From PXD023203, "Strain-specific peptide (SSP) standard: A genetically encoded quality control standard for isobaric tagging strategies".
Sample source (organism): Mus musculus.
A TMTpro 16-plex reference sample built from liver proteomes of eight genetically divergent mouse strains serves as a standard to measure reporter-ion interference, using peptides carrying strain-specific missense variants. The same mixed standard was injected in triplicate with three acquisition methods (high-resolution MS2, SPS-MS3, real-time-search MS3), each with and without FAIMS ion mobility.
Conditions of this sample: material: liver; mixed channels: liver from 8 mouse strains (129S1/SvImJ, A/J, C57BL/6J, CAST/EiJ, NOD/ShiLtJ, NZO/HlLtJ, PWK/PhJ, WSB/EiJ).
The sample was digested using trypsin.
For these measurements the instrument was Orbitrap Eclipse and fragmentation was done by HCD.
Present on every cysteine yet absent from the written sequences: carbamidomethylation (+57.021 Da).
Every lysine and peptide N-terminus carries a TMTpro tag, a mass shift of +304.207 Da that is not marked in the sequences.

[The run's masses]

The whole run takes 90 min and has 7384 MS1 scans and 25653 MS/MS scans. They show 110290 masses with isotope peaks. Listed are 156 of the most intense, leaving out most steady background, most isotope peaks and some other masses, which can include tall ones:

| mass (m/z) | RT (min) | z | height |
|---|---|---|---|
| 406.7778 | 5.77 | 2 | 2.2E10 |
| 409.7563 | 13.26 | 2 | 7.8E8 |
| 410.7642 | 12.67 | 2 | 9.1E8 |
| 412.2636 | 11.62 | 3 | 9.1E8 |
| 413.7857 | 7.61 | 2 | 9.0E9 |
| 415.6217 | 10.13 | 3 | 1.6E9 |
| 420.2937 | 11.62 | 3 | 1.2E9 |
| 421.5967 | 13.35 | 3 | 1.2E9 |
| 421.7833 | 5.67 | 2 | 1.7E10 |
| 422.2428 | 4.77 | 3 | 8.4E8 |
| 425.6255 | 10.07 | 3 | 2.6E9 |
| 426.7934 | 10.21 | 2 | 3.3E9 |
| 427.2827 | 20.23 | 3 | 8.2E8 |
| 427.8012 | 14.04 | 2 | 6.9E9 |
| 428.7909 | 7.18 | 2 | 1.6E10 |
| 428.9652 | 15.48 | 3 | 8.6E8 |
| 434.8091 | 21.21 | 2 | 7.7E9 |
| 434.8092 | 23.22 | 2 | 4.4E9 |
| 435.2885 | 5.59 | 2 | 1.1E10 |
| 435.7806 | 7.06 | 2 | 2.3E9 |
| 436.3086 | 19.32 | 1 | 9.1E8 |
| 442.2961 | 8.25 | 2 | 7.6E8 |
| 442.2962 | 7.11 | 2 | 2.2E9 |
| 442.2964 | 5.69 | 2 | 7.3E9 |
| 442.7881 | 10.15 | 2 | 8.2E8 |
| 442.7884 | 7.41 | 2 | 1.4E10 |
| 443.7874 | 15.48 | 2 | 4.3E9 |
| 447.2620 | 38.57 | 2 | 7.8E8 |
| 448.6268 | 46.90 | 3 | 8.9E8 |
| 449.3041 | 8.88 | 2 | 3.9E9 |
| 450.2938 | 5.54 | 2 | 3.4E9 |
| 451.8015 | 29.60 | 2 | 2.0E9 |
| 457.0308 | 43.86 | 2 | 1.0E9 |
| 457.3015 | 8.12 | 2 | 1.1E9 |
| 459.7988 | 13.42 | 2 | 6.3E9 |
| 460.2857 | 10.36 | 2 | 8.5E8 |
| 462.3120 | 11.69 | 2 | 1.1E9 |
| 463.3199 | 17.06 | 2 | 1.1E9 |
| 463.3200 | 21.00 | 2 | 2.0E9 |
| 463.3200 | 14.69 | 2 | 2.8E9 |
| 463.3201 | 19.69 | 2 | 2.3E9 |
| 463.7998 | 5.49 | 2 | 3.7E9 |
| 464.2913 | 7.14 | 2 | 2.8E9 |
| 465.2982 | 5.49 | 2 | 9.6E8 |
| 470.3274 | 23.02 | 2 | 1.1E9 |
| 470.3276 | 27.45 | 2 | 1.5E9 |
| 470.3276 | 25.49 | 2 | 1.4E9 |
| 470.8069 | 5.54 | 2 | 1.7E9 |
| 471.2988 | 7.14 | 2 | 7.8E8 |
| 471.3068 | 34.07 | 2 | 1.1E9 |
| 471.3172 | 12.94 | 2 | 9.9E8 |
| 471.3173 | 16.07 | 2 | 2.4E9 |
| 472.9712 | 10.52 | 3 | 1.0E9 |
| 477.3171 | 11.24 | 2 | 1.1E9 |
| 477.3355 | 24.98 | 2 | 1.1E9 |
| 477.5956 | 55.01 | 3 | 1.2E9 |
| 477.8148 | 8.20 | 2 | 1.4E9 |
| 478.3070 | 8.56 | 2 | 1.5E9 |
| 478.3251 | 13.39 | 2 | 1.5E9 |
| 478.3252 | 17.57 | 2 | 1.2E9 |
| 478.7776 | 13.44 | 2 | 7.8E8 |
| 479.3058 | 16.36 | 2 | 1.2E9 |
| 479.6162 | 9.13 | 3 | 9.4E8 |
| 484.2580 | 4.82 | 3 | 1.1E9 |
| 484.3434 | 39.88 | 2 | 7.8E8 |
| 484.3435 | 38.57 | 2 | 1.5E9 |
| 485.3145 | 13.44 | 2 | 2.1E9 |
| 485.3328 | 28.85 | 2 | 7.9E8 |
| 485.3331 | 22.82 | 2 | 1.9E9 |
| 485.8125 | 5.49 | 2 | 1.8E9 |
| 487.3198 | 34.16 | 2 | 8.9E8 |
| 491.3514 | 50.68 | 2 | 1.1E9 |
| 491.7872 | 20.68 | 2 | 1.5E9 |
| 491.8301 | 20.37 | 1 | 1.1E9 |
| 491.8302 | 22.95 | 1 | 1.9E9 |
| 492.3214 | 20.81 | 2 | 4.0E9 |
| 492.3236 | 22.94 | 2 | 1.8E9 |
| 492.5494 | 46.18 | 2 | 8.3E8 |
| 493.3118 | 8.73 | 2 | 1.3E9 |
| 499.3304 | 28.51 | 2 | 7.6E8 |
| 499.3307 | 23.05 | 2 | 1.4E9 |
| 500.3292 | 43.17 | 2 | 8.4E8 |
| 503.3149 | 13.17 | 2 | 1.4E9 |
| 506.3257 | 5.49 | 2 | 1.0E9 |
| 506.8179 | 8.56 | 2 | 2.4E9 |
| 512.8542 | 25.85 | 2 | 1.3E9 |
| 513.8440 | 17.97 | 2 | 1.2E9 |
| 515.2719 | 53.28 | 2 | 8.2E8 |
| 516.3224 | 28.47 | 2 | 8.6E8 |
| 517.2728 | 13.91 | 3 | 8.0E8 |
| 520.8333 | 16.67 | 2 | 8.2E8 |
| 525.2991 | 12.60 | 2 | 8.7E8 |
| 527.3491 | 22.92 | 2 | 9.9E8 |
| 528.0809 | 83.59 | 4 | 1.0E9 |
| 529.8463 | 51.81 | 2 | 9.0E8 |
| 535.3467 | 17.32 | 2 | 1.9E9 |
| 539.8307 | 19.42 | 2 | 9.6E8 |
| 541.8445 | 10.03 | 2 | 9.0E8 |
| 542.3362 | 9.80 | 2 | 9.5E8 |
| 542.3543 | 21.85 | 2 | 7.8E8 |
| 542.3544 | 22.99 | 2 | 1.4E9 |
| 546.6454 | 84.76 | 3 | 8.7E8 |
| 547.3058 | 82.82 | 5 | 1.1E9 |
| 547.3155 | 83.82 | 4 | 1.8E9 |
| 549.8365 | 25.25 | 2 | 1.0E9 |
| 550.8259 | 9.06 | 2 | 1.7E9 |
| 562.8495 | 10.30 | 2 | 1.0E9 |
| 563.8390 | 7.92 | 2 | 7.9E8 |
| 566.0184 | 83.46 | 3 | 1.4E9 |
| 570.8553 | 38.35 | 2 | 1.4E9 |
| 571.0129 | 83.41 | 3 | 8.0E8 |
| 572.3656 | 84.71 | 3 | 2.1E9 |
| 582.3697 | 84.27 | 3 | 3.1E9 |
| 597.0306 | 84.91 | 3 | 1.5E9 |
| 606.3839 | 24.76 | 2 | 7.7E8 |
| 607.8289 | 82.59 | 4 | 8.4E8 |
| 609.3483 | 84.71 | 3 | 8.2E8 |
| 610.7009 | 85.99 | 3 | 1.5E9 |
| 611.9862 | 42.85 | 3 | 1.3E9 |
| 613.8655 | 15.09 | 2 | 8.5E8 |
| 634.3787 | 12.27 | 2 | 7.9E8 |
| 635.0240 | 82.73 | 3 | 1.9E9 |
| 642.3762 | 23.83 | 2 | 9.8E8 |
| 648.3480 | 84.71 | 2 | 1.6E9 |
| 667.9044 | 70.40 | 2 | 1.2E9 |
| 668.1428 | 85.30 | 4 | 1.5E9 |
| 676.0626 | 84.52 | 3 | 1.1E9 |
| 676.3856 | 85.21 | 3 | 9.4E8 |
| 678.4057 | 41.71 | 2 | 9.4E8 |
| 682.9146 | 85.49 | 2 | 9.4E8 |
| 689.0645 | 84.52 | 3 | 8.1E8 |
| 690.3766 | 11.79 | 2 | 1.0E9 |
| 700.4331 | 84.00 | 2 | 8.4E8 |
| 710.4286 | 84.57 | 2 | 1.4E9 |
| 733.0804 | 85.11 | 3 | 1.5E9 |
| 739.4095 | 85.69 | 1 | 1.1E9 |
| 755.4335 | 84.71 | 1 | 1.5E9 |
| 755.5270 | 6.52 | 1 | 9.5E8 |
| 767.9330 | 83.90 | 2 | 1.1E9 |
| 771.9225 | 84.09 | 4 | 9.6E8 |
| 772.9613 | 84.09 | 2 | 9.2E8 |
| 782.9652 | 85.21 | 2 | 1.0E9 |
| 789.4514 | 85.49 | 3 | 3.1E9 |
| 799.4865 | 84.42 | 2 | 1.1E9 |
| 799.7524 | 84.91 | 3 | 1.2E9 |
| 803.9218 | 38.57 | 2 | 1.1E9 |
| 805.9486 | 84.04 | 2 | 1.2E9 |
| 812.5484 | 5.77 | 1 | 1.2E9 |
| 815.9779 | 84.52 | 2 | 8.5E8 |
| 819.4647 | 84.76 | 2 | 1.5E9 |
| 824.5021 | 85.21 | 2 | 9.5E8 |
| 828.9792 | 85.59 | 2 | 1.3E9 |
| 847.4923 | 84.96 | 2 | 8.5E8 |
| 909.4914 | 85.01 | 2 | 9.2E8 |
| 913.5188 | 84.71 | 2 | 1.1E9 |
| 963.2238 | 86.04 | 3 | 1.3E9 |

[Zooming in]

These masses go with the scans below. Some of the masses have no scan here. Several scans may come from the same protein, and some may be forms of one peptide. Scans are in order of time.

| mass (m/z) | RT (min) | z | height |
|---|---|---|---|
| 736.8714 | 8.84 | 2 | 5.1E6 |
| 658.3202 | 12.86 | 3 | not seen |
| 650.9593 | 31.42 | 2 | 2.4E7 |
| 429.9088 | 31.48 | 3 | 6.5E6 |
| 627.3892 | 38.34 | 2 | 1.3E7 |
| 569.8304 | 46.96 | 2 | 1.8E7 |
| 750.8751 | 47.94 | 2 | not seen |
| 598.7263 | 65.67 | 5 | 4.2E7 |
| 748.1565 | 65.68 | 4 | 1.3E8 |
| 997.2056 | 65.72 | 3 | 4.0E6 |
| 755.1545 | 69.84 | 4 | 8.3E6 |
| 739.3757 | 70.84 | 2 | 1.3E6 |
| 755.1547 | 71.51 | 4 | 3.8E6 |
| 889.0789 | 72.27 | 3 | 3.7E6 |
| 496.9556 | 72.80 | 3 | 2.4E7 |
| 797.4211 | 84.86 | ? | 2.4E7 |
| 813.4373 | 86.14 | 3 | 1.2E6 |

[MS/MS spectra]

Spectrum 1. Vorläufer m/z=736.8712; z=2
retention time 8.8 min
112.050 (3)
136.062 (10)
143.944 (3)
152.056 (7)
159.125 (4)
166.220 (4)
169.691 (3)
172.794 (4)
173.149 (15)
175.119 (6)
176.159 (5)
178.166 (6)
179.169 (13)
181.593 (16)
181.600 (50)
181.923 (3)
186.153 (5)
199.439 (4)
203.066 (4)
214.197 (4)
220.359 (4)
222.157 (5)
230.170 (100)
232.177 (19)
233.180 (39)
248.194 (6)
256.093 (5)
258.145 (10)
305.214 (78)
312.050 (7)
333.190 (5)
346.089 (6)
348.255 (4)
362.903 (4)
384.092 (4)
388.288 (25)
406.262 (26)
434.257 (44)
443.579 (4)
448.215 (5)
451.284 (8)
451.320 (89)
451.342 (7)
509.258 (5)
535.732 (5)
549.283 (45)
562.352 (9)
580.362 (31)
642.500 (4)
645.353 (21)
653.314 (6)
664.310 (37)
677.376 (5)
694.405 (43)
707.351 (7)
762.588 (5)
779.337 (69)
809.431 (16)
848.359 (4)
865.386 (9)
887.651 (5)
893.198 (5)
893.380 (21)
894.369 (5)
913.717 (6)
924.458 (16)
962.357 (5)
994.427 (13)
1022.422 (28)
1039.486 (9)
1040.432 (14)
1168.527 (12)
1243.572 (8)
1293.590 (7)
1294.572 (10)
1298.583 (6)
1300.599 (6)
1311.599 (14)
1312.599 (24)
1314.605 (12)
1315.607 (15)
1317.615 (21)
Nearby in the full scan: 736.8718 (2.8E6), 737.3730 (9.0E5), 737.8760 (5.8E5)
Best match: EDDDNEK
Confidence in the match: 99%
From: Protein CDV3 (Cdv3, Q4VAA2)
Fragment annotation: y1 (451.32); y2 (580.36); y3 (694.41); y4 (809.43); y5 (924.46); y6 (1039.49); b1 (434.26); b2 (549.28); b3 (664.31); b4 (779.34); b5 (893.38); b6 (1022.42); y2-H2O (562.35); y3-NH3 (677.38); a1 (406.26); a5 (865.39); a6 (994.43); int DDD (346.09); tag ion (305.21)

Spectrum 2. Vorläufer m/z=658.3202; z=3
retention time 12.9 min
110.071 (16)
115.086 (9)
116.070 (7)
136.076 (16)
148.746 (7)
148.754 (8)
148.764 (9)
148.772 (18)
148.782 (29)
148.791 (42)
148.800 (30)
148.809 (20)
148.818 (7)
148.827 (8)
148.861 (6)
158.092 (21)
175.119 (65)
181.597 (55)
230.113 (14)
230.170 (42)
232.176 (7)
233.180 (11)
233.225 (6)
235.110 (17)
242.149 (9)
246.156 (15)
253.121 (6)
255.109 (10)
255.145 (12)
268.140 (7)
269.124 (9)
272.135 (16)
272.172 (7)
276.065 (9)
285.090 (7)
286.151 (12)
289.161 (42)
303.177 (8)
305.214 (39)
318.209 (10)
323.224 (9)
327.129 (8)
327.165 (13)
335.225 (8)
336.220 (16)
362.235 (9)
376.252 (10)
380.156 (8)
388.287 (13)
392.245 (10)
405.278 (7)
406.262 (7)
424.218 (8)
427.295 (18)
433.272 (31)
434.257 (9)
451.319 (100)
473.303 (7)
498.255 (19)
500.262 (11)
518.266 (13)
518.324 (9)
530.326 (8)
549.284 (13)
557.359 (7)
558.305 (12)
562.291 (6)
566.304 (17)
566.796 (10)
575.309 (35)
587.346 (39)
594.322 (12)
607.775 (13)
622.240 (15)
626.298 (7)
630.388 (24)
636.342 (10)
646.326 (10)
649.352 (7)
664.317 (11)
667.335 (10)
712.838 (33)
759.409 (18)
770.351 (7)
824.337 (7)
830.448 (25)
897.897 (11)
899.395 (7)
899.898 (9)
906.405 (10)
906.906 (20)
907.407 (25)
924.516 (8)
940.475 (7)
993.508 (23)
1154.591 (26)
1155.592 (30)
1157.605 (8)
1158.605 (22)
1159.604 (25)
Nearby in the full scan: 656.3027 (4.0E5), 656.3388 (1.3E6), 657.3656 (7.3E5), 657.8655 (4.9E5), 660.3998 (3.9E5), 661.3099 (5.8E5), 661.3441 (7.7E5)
Best match: EDCDRYALQSQQR
Confidence in the match: 99%
From: 3-ketoacyl-CoA thiolase, mitochondrial (Acaa2, Q8BWT1)
Fragment annotation: y1 (175.12); y2 (303.18); y4 (518.27); y5 (646.33); y6 (759.41); y7 (830.45); y8 (993.51); y9++ (575.31); y11++ (712.84); y12++ (770.35); b1 (434.26); b2 (549.28); b4 (824.34); b7++ (607.78); b8++ (664.32); y1-NH3 (158.09); y2-NH3 (286.15); y4-H2O (500.26); y9-H2O++ (566.30); y9-NH3++ (566.80); a1 (406.26); immonium Y (136.08); tag ion (305.21)

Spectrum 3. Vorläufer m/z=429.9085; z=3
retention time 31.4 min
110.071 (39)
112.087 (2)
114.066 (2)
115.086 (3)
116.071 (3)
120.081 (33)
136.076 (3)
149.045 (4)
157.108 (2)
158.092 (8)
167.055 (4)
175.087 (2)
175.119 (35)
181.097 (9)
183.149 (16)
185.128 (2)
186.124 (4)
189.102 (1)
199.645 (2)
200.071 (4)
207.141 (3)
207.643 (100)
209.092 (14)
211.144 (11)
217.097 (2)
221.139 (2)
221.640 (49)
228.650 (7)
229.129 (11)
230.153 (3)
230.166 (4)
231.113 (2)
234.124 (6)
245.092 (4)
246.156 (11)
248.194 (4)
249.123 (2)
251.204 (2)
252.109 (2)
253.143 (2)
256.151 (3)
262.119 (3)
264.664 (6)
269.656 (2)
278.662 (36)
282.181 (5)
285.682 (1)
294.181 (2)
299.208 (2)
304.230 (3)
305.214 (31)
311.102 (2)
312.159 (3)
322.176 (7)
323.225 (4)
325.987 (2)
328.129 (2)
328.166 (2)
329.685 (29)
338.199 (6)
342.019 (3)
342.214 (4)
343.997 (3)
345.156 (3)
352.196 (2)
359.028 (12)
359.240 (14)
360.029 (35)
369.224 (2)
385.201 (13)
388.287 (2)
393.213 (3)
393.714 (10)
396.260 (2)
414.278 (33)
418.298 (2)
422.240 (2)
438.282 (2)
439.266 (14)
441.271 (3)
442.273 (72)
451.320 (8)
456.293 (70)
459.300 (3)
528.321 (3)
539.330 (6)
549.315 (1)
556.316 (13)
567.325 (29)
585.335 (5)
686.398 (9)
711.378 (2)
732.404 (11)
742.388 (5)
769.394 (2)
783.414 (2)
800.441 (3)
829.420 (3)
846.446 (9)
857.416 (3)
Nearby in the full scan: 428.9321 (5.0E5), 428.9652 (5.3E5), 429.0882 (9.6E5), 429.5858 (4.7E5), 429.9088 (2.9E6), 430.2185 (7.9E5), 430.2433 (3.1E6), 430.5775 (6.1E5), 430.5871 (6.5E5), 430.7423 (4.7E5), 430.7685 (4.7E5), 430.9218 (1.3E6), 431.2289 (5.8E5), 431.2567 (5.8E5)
Best match: HNFT[Formyl]PLAR
Confidence in the match: 90%
From: 3-ketoacyl-CoA thiolase, mitochondrial (Acaa2, Q8BWT1)
Fragment annotation: y1 (175.12); y2 (246.16); y3 (359.24); y4 (456.29); y4++ (228.65); y5 (585.34); y6 (732.40); y7 (846.45); b1 (442.27); b1++ (221.64); b2 (556.32); b2++ (278.66); b3++ (352.20); y1-H2O (157.11); y1-NH3 (158.09); y2-NH3 (229.13); y3-NH3 (342.21); y4-H2O (438.28); y4-NH3 (439.27); y5-H2O (567.33); y7-NH3 (829.42); b2-H2O++ (269.66); a1 (414.28); a2 (528.32); int PL-CO (183.15); int LA (185.13); int PL (211.14); int NF-CO (234.12); int NF (262.12); int PLA (282.18); immonium H (110.07); immonium R-NH3 (112.09); immonium F (120.08); tag ion (305.21)

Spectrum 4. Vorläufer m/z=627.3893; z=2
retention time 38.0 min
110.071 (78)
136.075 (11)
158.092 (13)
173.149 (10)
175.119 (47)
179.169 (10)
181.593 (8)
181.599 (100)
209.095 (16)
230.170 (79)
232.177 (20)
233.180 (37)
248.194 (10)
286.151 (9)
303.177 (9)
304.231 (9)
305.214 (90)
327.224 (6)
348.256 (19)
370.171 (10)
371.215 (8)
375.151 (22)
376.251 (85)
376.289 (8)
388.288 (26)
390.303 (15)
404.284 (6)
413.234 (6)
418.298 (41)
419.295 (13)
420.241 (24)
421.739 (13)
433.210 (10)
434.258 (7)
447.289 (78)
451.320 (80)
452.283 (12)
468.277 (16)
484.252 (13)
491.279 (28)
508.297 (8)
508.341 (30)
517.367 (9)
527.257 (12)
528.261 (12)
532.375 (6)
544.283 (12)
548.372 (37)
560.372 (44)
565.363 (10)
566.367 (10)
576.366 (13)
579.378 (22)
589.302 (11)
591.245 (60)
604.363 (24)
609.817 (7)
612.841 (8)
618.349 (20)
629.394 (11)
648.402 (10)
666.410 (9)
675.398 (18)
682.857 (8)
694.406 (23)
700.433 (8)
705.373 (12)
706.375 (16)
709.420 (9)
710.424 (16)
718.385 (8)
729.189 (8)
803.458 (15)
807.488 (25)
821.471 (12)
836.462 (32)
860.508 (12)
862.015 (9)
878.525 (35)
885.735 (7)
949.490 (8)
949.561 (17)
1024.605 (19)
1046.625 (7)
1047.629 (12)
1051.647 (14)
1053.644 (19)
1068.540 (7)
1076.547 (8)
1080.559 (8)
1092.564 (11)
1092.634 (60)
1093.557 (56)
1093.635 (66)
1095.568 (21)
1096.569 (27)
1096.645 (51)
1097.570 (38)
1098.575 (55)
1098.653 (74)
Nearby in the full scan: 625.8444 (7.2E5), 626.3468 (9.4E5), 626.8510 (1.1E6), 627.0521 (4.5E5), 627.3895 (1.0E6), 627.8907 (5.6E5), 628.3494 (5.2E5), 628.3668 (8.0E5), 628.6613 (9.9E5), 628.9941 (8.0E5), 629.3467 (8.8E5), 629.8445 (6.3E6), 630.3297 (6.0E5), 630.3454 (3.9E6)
Best match: AALS[Formyl]AGK
Confidence in the match: 90%
From: 3-ketoacyl-CoA thiolase, mitochondrial (Acaa2, Q8BWT1) (or a close relative)
Fragment annotation: y1 (451.32); y2 (508.34); y3 (579.38); y4 (694.41); y5 (807.49); y6 (878.53); b1 (376.25); b2 (447.29); b3 (560.37); b4 (675.40); b6 (803.46); y6-H2O (860.51); a1 (348.26); a2 (419.30); a3 (532.38); tag ion (305.21)

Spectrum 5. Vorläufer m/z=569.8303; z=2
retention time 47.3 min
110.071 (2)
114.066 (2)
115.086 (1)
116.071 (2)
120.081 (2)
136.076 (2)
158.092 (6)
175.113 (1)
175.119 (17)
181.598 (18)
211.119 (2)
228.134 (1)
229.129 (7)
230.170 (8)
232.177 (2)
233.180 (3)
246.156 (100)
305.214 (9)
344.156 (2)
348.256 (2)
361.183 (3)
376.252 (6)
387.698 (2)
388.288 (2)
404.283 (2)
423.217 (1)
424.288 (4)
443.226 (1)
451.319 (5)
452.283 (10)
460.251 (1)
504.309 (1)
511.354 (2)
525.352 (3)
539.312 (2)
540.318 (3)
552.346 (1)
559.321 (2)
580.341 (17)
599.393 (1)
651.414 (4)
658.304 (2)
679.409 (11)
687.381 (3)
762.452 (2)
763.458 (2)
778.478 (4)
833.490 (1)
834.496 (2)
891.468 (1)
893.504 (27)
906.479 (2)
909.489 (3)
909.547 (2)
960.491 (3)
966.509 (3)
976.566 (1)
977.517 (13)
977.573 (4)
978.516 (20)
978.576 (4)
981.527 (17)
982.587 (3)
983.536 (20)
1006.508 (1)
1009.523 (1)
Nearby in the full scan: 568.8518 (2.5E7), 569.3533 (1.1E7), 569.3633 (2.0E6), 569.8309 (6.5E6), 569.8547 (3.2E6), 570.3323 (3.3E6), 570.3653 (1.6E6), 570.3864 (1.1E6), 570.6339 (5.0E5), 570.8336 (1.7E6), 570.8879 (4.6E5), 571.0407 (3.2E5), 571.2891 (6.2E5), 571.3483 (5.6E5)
Best match: FQVVDAR
Confidence in the match: 99%
From: 3-mercaptopyruvate sulfurtransferase (Mpst, Q99J99)
Fragment annotation: y1 (175.12); y2 (246.16); y3 (361.18); y4 (460.25); y5 (559.32); y6 (687.38); b1 (452.28); b2 (580.34); b3 (679.41); b4 (778.48); b5 (893.50); y1-NH3 (158.09); y2-NH3 (229.13); y3-NH3 (344.16); y4-NH3 (443.23); a1 (424.29); a2 (552.35); a3 (651.41); int QV (228.13); immonium F (120.08); tag ion (305.21)

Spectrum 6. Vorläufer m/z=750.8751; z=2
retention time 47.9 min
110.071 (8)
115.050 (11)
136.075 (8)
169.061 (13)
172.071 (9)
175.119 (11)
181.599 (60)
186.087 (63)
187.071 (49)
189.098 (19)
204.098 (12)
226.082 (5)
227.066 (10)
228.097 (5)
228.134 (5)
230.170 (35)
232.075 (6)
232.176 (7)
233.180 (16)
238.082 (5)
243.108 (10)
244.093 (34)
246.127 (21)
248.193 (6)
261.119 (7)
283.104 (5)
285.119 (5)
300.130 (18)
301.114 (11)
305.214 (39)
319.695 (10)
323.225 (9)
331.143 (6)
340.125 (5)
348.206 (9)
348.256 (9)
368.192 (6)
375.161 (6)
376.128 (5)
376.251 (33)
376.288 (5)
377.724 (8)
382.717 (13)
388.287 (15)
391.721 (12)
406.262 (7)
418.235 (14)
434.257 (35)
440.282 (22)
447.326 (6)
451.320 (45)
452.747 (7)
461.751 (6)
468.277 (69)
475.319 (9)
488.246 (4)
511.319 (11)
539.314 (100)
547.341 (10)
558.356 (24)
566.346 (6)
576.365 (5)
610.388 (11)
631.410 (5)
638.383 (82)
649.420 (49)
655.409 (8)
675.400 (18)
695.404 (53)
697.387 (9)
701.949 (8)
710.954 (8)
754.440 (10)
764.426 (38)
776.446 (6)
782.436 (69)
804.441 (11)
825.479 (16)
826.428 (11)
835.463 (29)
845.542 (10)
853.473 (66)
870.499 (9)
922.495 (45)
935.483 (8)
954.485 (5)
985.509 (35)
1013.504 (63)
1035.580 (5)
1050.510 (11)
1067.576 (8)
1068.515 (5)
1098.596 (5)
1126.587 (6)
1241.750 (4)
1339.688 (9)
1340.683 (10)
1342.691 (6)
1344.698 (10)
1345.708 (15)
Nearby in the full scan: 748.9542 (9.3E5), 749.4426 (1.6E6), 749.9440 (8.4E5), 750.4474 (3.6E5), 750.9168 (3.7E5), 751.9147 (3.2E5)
Best match: YAVGSACIGGGQG
Confidence in the match: 99%
From: 3-ketoacyl-CoA thiolase, mitochondrial (Acaa2, Q8BWT1)
Fragment annotation: y2 (204.10); y3 (261.12); y5 (375.16); y6 (488.25); b1 (468.28); b2 (539.31); b3 (638.38); b4 (695.40); b5 (782.44); b6 (853.47); b7 (1013.50); b8 (1126.59); y2-H2O (186.09); y2-NH3 (187.07); y3-H2O (243.11); y3-NH3 (244.09); y4-H2O (300.13); y4-NH3 (301.11); b5-H2O (764.43); b6-H2O (835.46); a1 (440.28); a2 (511.32); a3 (610.39); a5 (754.44); a6 (825.48); a7 (985.51); a8 (1098.60); int GG (115.05); int GGG (172.07); int AVG (228.13); int AC (232.08); int CIG (331.14); int GSAC (376.13); immonium Y (136.08); tag ion (305.21)

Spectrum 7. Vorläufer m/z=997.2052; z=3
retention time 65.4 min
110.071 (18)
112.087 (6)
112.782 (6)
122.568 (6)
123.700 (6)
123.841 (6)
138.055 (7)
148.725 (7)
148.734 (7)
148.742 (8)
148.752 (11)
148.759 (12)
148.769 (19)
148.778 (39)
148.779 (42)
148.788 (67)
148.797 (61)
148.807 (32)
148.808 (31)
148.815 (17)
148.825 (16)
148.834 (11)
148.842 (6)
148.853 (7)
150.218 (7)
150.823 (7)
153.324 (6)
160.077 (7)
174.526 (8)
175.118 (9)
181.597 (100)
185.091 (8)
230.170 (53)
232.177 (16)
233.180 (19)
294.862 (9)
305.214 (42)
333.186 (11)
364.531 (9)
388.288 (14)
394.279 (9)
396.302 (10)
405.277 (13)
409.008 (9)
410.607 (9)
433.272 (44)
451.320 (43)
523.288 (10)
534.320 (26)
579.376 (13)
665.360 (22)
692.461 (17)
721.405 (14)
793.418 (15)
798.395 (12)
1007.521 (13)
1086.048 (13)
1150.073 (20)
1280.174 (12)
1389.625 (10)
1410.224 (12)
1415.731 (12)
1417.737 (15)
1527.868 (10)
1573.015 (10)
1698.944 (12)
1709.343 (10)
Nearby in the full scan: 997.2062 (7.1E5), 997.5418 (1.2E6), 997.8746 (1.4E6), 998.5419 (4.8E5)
Best match: QTMQVDEHARPQTTLEQLQK
Confidence in the match: 90%
From: 3-ketoacyl-CoA thiolase, mitochondrial (Acaa2, Q8BWT1)
Fragment annotation: y1 (451.32); y2 (579.38); y3 (692.46); b1 (433.27); b2 (534.32); b3 (665.36); b4 (793.42); b6 (1007.52); a1 (405.28); immonium H (110.07); immonium R-NH3 (112.09); tag ion (305.21)

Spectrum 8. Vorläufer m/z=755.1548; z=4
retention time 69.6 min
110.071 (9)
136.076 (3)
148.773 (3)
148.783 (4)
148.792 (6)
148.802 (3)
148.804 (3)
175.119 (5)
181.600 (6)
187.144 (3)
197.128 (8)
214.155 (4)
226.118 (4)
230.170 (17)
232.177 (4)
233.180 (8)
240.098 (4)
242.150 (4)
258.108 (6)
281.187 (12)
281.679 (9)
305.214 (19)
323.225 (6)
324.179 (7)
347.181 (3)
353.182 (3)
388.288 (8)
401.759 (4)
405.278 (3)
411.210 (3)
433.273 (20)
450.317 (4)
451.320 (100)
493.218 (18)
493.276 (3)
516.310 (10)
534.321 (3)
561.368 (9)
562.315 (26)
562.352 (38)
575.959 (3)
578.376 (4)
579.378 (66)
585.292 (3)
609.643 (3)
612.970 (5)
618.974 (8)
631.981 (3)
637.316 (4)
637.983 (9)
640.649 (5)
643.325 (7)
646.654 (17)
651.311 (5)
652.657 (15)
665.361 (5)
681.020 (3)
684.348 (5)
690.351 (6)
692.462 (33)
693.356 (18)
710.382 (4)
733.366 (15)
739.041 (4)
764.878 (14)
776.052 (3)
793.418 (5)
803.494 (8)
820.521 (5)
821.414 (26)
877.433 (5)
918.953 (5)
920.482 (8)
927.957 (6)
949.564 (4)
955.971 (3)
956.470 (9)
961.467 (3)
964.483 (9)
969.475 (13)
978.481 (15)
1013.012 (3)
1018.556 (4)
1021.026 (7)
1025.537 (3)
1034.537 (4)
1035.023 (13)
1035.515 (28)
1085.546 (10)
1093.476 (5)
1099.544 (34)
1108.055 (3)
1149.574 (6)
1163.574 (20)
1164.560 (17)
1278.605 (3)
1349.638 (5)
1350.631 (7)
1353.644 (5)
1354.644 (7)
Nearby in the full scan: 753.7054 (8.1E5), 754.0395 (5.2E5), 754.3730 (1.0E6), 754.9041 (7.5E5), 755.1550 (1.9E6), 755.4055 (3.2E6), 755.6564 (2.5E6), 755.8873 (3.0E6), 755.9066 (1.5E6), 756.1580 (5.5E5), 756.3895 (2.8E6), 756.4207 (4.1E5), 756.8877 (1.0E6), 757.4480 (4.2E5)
Compared with scan 7, the neutral mass is about 28.00 Da heavier. Recurring here: scan 7's b1, y1, y2 and y3. Shifted by that mass: scan 7's b2 to 562.32, b3 to 693.36, b4 to 821.41, b6 to 1035.52.
Best match: QT[Formyl]MQVDEHARPQTTLEQLQK
Confidence in the match: 85%
Also possible: another sequence or form 15%
From: 3-ketoacyl-CoA thiolase, mitochondrial (Acaa2, Q8BWT1)
Fragment annotation: y1 (451.32); y2 (579.38); y3 (692.46); y4 (820.52); y5 (949.56); b1 (433.27); b2 (562.32); b3 (693.36); b4 (821.41); b5 (920.48); b6 (1035.52); b7 (1164.56); b8++ (651.31); b10++ (764.88); b12++ (877.43); b12+++ (585.29); b13++ (927.96); b13+++ (618.97); b14++ (978.48); b14+++ (652.66); b15++ (1035.02); b15+++ (690.35); b16++ (1099.54); b16+++ (733.37); b17++ (1163.57); b17+++ (776.05); y2-H2O (561.37); y2-NH3 (562.35); y2-NH3++ (281.68); y4-NH3 (803.49); b9-H2O (1354.64); b13-H2O++ (918.95); b14-H2O++ (969.48); a1 (405.28); a2 (534.32); a3 (665.36); a4 (793.42); int QL-CO (214.16); int PQ (226.12); int EQ-H2O (240.10); int QL (242.15); int EQ (258.11); immonium H (110.07); tag ion (305.21)

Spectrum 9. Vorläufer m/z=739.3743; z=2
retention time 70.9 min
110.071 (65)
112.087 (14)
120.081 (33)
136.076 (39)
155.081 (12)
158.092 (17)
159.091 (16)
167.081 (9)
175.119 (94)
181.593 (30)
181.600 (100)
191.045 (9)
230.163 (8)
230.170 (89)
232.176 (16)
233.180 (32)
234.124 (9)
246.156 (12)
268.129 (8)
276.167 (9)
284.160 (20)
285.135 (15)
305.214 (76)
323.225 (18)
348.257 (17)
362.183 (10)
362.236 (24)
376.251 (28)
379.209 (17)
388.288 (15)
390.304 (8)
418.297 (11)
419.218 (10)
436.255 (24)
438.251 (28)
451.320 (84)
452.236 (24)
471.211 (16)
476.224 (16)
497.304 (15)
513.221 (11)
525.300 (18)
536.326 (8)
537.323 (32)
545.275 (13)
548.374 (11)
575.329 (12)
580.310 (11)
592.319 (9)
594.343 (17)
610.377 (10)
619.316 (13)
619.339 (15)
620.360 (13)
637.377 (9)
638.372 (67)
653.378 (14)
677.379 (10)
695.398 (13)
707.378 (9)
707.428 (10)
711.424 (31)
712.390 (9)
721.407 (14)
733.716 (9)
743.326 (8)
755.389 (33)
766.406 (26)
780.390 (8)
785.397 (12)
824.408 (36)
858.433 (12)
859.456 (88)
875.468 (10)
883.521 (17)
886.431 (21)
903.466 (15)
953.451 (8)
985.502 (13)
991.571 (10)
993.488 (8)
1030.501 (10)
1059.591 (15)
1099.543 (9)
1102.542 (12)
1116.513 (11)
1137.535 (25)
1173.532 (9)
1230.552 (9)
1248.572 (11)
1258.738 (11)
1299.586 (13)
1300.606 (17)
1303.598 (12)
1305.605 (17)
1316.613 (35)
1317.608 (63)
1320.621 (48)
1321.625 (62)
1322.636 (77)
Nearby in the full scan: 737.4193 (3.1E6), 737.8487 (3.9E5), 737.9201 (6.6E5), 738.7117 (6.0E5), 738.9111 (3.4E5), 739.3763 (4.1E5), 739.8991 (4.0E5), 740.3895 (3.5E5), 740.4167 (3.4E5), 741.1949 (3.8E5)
Best match: GYETMVNFGR
Confidence in the match: 99%
From: Receptor expression-enhancing protein 3 (Reep3, Q99KK1)
Fragment annotation: y1 (175.12); y3 (379.21); y5 (592.32); y6++ (362.18); y7 (824.41); y8 (953.45); y9 (1116.51); b1 (362.24); b2 (525.30); b4 (755.39); b5 (886.43); b6 (985.50); b7 (1099.54); y1-NH3 (158.09); y4-NH3 (476.22); a2 (497.30); a5 (858.43); immonium R-NH3 (112.09); immonium F (120.08); immonium Y (136.08); tag ion (305.21)

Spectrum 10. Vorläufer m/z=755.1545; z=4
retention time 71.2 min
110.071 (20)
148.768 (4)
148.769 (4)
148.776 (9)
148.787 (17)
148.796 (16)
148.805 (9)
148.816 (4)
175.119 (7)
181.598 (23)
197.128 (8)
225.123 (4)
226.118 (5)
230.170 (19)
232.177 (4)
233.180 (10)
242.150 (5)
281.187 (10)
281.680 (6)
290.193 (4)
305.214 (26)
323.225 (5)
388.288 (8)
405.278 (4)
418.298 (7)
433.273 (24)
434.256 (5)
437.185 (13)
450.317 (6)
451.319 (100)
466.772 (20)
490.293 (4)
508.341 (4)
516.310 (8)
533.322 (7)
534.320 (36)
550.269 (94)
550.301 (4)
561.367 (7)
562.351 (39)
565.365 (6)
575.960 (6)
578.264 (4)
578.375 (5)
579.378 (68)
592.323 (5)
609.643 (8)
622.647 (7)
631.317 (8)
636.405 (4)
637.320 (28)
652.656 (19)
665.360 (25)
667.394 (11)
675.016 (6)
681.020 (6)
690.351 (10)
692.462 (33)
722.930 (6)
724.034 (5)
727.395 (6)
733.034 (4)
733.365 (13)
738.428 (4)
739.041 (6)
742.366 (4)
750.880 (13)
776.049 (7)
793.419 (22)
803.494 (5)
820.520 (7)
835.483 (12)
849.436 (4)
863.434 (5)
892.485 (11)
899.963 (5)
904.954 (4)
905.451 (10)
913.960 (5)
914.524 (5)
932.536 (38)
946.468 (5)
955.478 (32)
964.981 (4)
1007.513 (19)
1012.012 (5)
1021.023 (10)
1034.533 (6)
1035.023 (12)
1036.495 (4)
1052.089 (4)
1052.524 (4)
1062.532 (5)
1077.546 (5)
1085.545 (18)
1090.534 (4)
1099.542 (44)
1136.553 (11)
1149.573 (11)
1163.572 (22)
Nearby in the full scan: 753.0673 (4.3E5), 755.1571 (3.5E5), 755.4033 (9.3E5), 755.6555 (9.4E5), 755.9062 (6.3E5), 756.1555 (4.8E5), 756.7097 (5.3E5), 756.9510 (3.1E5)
Same precursor as scan 8, but 2 min later. A modification may sit on another residue here, which would move the fragments between the two sites. Recurring here: that scan's b16++, b16+++, b17++, b17+++, y1, y2, y3 and y4.
Best match: QTMQVDEHARPQTT[Formyl]LEQLQK
Confidence in the match: 75%
Also possible: QTMQVDEHARPQT[Formyl]TLEQLQK 10%; another sequence or form 15%
Too few site-determining ions to place the modification firmly.
From: 3-ketoacyl-CoA thiolase, mitochondrial (Acaa2, Q8BWT1)
Fragment annotation (top candidate): y1 (451.32); y2 (579.38); y2++ (290.19); y3 (692.46); y4 (820.52); b1 (433.27); b2 (534.32); b3 (665.36); b4 (793.42); b5 (892.49); b6 (1007.51); b7 (1136.55); b10++ (750.88); b12++ (863.43); b12+++ (575.96); b13++ (913.96); b13+++ (609.64); b14+++ (652.66); b15++ (1035.02); b15+++ (690.35); b16++ (1099.54); b16+++ (733.37); b17++ (1163.57); b17+++ (776.05); y2-H2O (561.37); y2-NH3 (562.35); y2-NH3++ (281.68); y4-NH3 (803.49); y5-NH3 (932.54); y5-NH3++ (466.77); b2-H2O (516.31); b10-NH3++ (742.37); b13-H2O++ (904.95); b13-NH3++ (905.45); b16-H2O++ (1090.53); a1 (405.28); int PQ (226.12); int QL (242.15); immonium H (110.07); tag ion (305.21)

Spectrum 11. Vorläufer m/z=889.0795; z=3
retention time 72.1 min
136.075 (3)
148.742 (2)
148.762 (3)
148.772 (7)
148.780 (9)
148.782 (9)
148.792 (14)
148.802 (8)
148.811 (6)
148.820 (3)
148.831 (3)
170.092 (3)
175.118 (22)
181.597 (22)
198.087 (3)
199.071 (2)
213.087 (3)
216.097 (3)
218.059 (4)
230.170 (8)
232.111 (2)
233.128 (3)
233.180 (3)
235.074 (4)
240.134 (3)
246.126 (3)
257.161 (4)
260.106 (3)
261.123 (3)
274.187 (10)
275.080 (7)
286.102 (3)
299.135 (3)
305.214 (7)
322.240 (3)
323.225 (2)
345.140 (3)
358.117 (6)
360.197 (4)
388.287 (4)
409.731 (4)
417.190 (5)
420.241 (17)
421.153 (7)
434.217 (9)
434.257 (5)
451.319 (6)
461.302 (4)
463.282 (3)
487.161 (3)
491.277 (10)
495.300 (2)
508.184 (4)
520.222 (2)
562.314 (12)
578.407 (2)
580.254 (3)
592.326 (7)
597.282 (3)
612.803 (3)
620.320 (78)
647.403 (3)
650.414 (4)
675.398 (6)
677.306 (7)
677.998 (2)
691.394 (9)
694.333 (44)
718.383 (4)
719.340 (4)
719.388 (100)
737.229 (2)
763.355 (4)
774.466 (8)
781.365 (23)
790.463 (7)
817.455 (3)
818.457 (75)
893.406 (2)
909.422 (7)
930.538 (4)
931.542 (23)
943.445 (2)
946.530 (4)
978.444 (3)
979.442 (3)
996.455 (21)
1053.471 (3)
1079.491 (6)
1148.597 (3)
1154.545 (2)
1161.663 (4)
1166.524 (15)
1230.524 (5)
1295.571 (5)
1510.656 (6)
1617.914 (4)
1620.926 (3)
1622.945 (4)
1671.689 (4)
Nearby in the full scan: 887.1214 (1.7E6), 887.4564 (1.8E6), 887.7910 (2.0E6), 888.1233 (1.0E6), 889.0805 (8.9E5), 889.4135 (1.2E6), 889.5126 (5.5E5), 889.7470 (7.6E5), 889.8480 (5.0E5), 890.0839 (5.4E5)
Best match: DAEVVLCGGTESM[Oxidation]SQSPYCVR
Confidence in the match: 99%
From: 3-ketoacyl-CoA thiolase, mitochondrial (Acaa2, Q8BWT1)
Fragment annotation: y1 (175.12); y2 (274.19); y3 (434.22); y4 (597.28); y5 (694.33); y6 (781.37); y7 (909.42); y8 (996.46); y10 (1230.52); b1 (420.24); b2 (491.28); b3 (620.32); b4 (719.39); b5 (818.46); b6 (931.54); b8 (1148.60); y2-NH3 (257.16); y3-NH3 (417.19); y4-NH3 (580.25); y5-NH3 (677.31); y6-H2O (763.36); y8-H2O (978.44); y9-CH4SO (1079.49); y10-CH4SO (1166.52); y11-CH4SO (1295.57); y14-CH4SO (1510.66); a2 (463.28); a3 (592.33); a4 (691.39); a5 (790.46); int SQ-H2O (198.09); int SQ (216.10); int CG (218.06); int CV-CO (232.11); int PY-CO (233.13); int SM[Oxidation] (235.07); int CV (260.11); int PY (261.12); int CGG (275.08); int GGTE (345.14); int PYC (421.15); int SPYC (508.18); int PYCV (520.22); immonium Y (136.08); tag ion (305.21); y8-H2O isotope (979.44)

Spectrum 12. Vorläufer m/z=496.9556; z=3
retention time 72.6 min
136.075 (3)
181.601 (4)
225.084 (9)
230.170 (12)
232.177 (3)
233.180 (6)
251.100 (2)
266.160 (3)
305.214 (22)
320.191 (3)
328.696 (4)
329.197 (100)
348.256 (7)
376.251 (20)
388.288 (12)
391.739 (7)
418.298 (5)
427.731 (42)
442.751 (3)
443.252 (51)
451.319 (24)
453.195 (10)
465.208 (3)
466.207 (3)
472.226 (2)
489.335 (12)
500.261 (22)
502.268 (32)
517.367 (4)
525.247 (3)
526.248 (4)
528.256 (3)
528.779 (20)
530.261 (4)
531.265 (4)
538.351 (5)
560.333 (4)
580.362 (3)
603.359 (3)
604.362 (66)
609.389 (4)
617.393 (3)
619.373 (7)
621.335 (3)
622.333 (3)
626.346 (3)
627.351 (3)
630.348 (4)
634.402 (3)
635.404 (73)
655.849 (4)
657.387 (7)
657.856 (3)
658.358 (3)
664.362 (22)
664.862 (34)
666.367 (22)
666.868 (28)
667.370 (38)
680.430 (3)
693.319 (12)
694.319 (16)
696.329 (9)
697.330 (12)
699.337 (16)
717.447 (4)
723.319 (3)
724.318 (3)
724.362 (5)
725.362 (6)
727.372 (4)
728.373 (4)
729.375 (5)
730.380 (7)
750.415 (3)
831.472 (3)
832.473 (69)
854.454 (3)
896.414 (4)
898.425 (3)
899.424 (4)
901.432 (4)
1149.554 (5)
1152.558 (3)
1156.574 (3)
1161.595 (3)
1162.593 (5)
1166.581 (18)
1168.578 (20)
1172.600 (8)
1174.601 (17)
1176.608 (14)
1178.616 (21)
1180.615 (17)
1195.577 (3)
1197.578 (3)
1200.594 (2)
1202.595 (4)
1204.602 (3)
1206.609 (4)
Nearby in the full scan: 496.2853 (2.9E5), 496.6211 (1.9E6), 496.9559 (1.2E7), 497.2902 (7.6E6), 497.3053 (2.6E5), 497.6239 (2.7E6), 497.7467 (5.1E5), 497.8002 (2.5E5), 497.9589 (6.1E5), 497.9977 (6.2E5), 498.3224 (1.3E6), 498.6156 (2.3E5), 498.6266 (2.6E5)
Best match: ALDLDPSK plus a sodium ion in place of a proton (+21.982 Da), site not determined
Confidence in the match: 90%
From: 3-ketoacyl-CoA thiolase, mitochondrial (Acaa2, Q8BWT1)
Fragment annotation: y1 (451.32); y2 (538.35); y3 (635.40); y5++ (443.25); b1 (376.25); b2 (489.34); b3 (604.36); b4 (717.45); b5 (854.45); y3-H2O (617.39); a1 (348.26); tag ion (305.21)

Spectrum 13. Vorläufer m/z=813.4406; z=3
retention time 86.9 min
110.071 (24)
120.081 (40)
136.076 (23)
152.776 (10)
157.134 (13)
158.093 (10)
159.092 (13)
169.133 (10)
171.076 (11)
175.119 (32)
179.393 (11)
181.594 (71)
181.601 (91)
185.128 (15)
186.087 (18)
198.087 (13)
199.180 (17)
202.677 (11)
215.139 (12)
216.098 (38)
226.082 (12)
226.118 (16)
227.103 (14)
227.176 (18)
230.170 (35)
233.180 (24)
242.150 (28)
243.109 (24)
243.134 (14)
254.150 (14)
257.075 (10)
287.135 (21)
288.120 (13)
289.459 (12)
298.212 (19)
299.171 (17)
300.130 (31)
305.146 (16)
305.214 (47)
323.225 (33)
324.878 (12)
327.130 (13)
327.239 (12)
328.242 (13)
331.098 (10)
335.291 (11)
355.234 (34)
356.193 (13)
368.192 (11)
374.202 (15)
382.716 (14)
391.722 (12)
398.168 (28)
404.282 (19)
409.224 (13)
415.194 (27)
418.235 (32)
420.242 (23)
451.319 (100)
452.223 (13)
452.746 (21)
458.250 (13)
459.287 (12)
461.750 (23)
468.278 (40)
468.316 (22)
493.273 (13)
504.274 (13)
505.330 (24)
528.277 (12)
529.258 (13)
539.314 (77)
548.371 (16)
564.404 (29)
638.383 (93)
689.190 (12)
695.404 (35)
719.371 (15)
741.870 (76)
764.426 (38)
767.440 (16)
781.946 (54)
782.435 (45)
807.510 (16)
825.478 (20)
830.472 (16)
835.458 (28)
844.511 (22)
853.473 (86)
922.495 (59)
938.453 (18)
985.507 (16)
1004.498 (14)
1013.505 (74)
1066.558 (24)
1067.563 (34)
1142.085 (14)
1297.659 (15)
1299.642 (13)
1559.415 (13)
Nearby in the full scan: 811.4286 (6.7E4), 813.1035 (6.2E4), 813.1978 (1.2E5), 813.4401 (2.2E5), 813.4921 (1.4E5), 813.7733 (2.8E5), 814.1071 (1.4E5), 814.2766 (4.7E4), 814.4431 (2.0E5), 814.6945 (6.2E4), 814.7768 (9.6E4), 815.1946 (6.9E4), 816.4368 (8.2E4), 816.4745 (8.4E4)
Compared with scan 6, this peptide measures about 937.56 Da heavier. The peaks in common include that scan's b1, b2, b3, b4, b5, b6 and b7.
Best match: YAVGSACIGGGQGIALIIQNTA
Confidence in the match: 90%
From: 3-ketoacyl-CoA thiolase, mitochondrial (Acaa2, Q8BWT1)
Fragment annotation: y3 (305.15); b1 (468.28); b2 (539.31); b3 (638.38); b4 (695.40); b5 (782.44); b6 (853.47); b7 (1013.51); b11 (1297.66); y3-H2O (287.14); y3-NH3 (288.12); y4-H2O (415.19); y5-H2O (528.28); y5-NH3 (529.26); y8-H2O (825.48); b5-H2O (764.43); b6-H2O (835.46); a7 (985.51); int GSA-H2O (198.09); int GSA (216.10); int GIA (242.15); int GGQ (243.11); int IAL (298.21); int QGI (299.17); int GGGQ (300.13); int IIQ (355.23); int IQN (356.19); int LIIQ (468.32); immonium Y (136.08); tag ion (305.21)

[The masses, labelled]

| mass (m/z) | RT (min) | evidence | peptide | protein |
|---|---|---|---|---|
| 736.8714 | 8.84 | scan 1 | EDDDNEK | Cdv3 |
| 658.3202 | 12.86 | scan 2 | EDCDRYALQSQQR | Acaa2 |
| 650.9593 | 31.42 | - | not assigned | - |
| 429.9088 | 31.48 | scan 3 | HNFT[Formyl]PLAR | Acaa2 |
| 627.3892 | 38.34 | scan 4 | AALS[Formyl]AGK | Acaa2 (or a close relative) |
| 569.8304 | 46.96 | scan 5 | FQVVDAR | Mpst |
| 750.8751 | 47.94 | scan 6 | YAVGSACIGGGQG | Acaa2 |
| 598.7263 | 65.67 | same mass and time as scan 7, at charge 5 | QTMQVDEHARPQTTLEQLQK | Acaa2 |
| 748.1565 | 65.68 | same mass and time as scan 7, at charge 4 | QTMQVDEHARPQTTLEQLQK | Acaa2 |
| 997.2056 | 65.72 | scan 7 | QTMQVDEHARPQTTLEQLQK | Acaa2 |
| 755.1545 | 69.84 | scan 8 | QT[Formyl]MQVDEHARPQTTLEQLQK | Acaa2 |
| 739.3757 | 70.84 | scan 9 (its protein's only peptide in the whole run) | GYETMVNFGR | Reep3 (rests on one peptide) |
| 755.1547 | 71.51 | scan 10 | QTMQVDEHARPQTT[Formyl]LEQLQK (site uncertain) | Acaa2 |
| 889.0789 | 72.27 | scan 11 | DAEVVLCGGTESM[Oxidation]SQSPYCVR | Acaa2 |
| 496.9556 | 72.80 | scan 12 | ALDLDPSK + a sodium ion in place of a proton (+21.982 Da) (site open) | Acaa2 |
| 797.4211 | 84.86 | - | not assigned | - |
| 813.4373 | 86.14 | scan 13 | YAVGSACIGGGQGIALIIQNTA | Acaa2 |

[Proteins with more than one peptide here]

- Scans 2, 3, 4, 6, 7, 8, 10, 11, 12 and 13: 8 peptides of 3-ketoacyl-CoA thiolase, mitochondrial (Acaa2, Q8BWT1). These scans cover residues 39-45, 110-130, 177-189, 215-234, 271-278, 333-340 and 376-397 of its 397 residues. 1 of the peptides could also come from a close relative.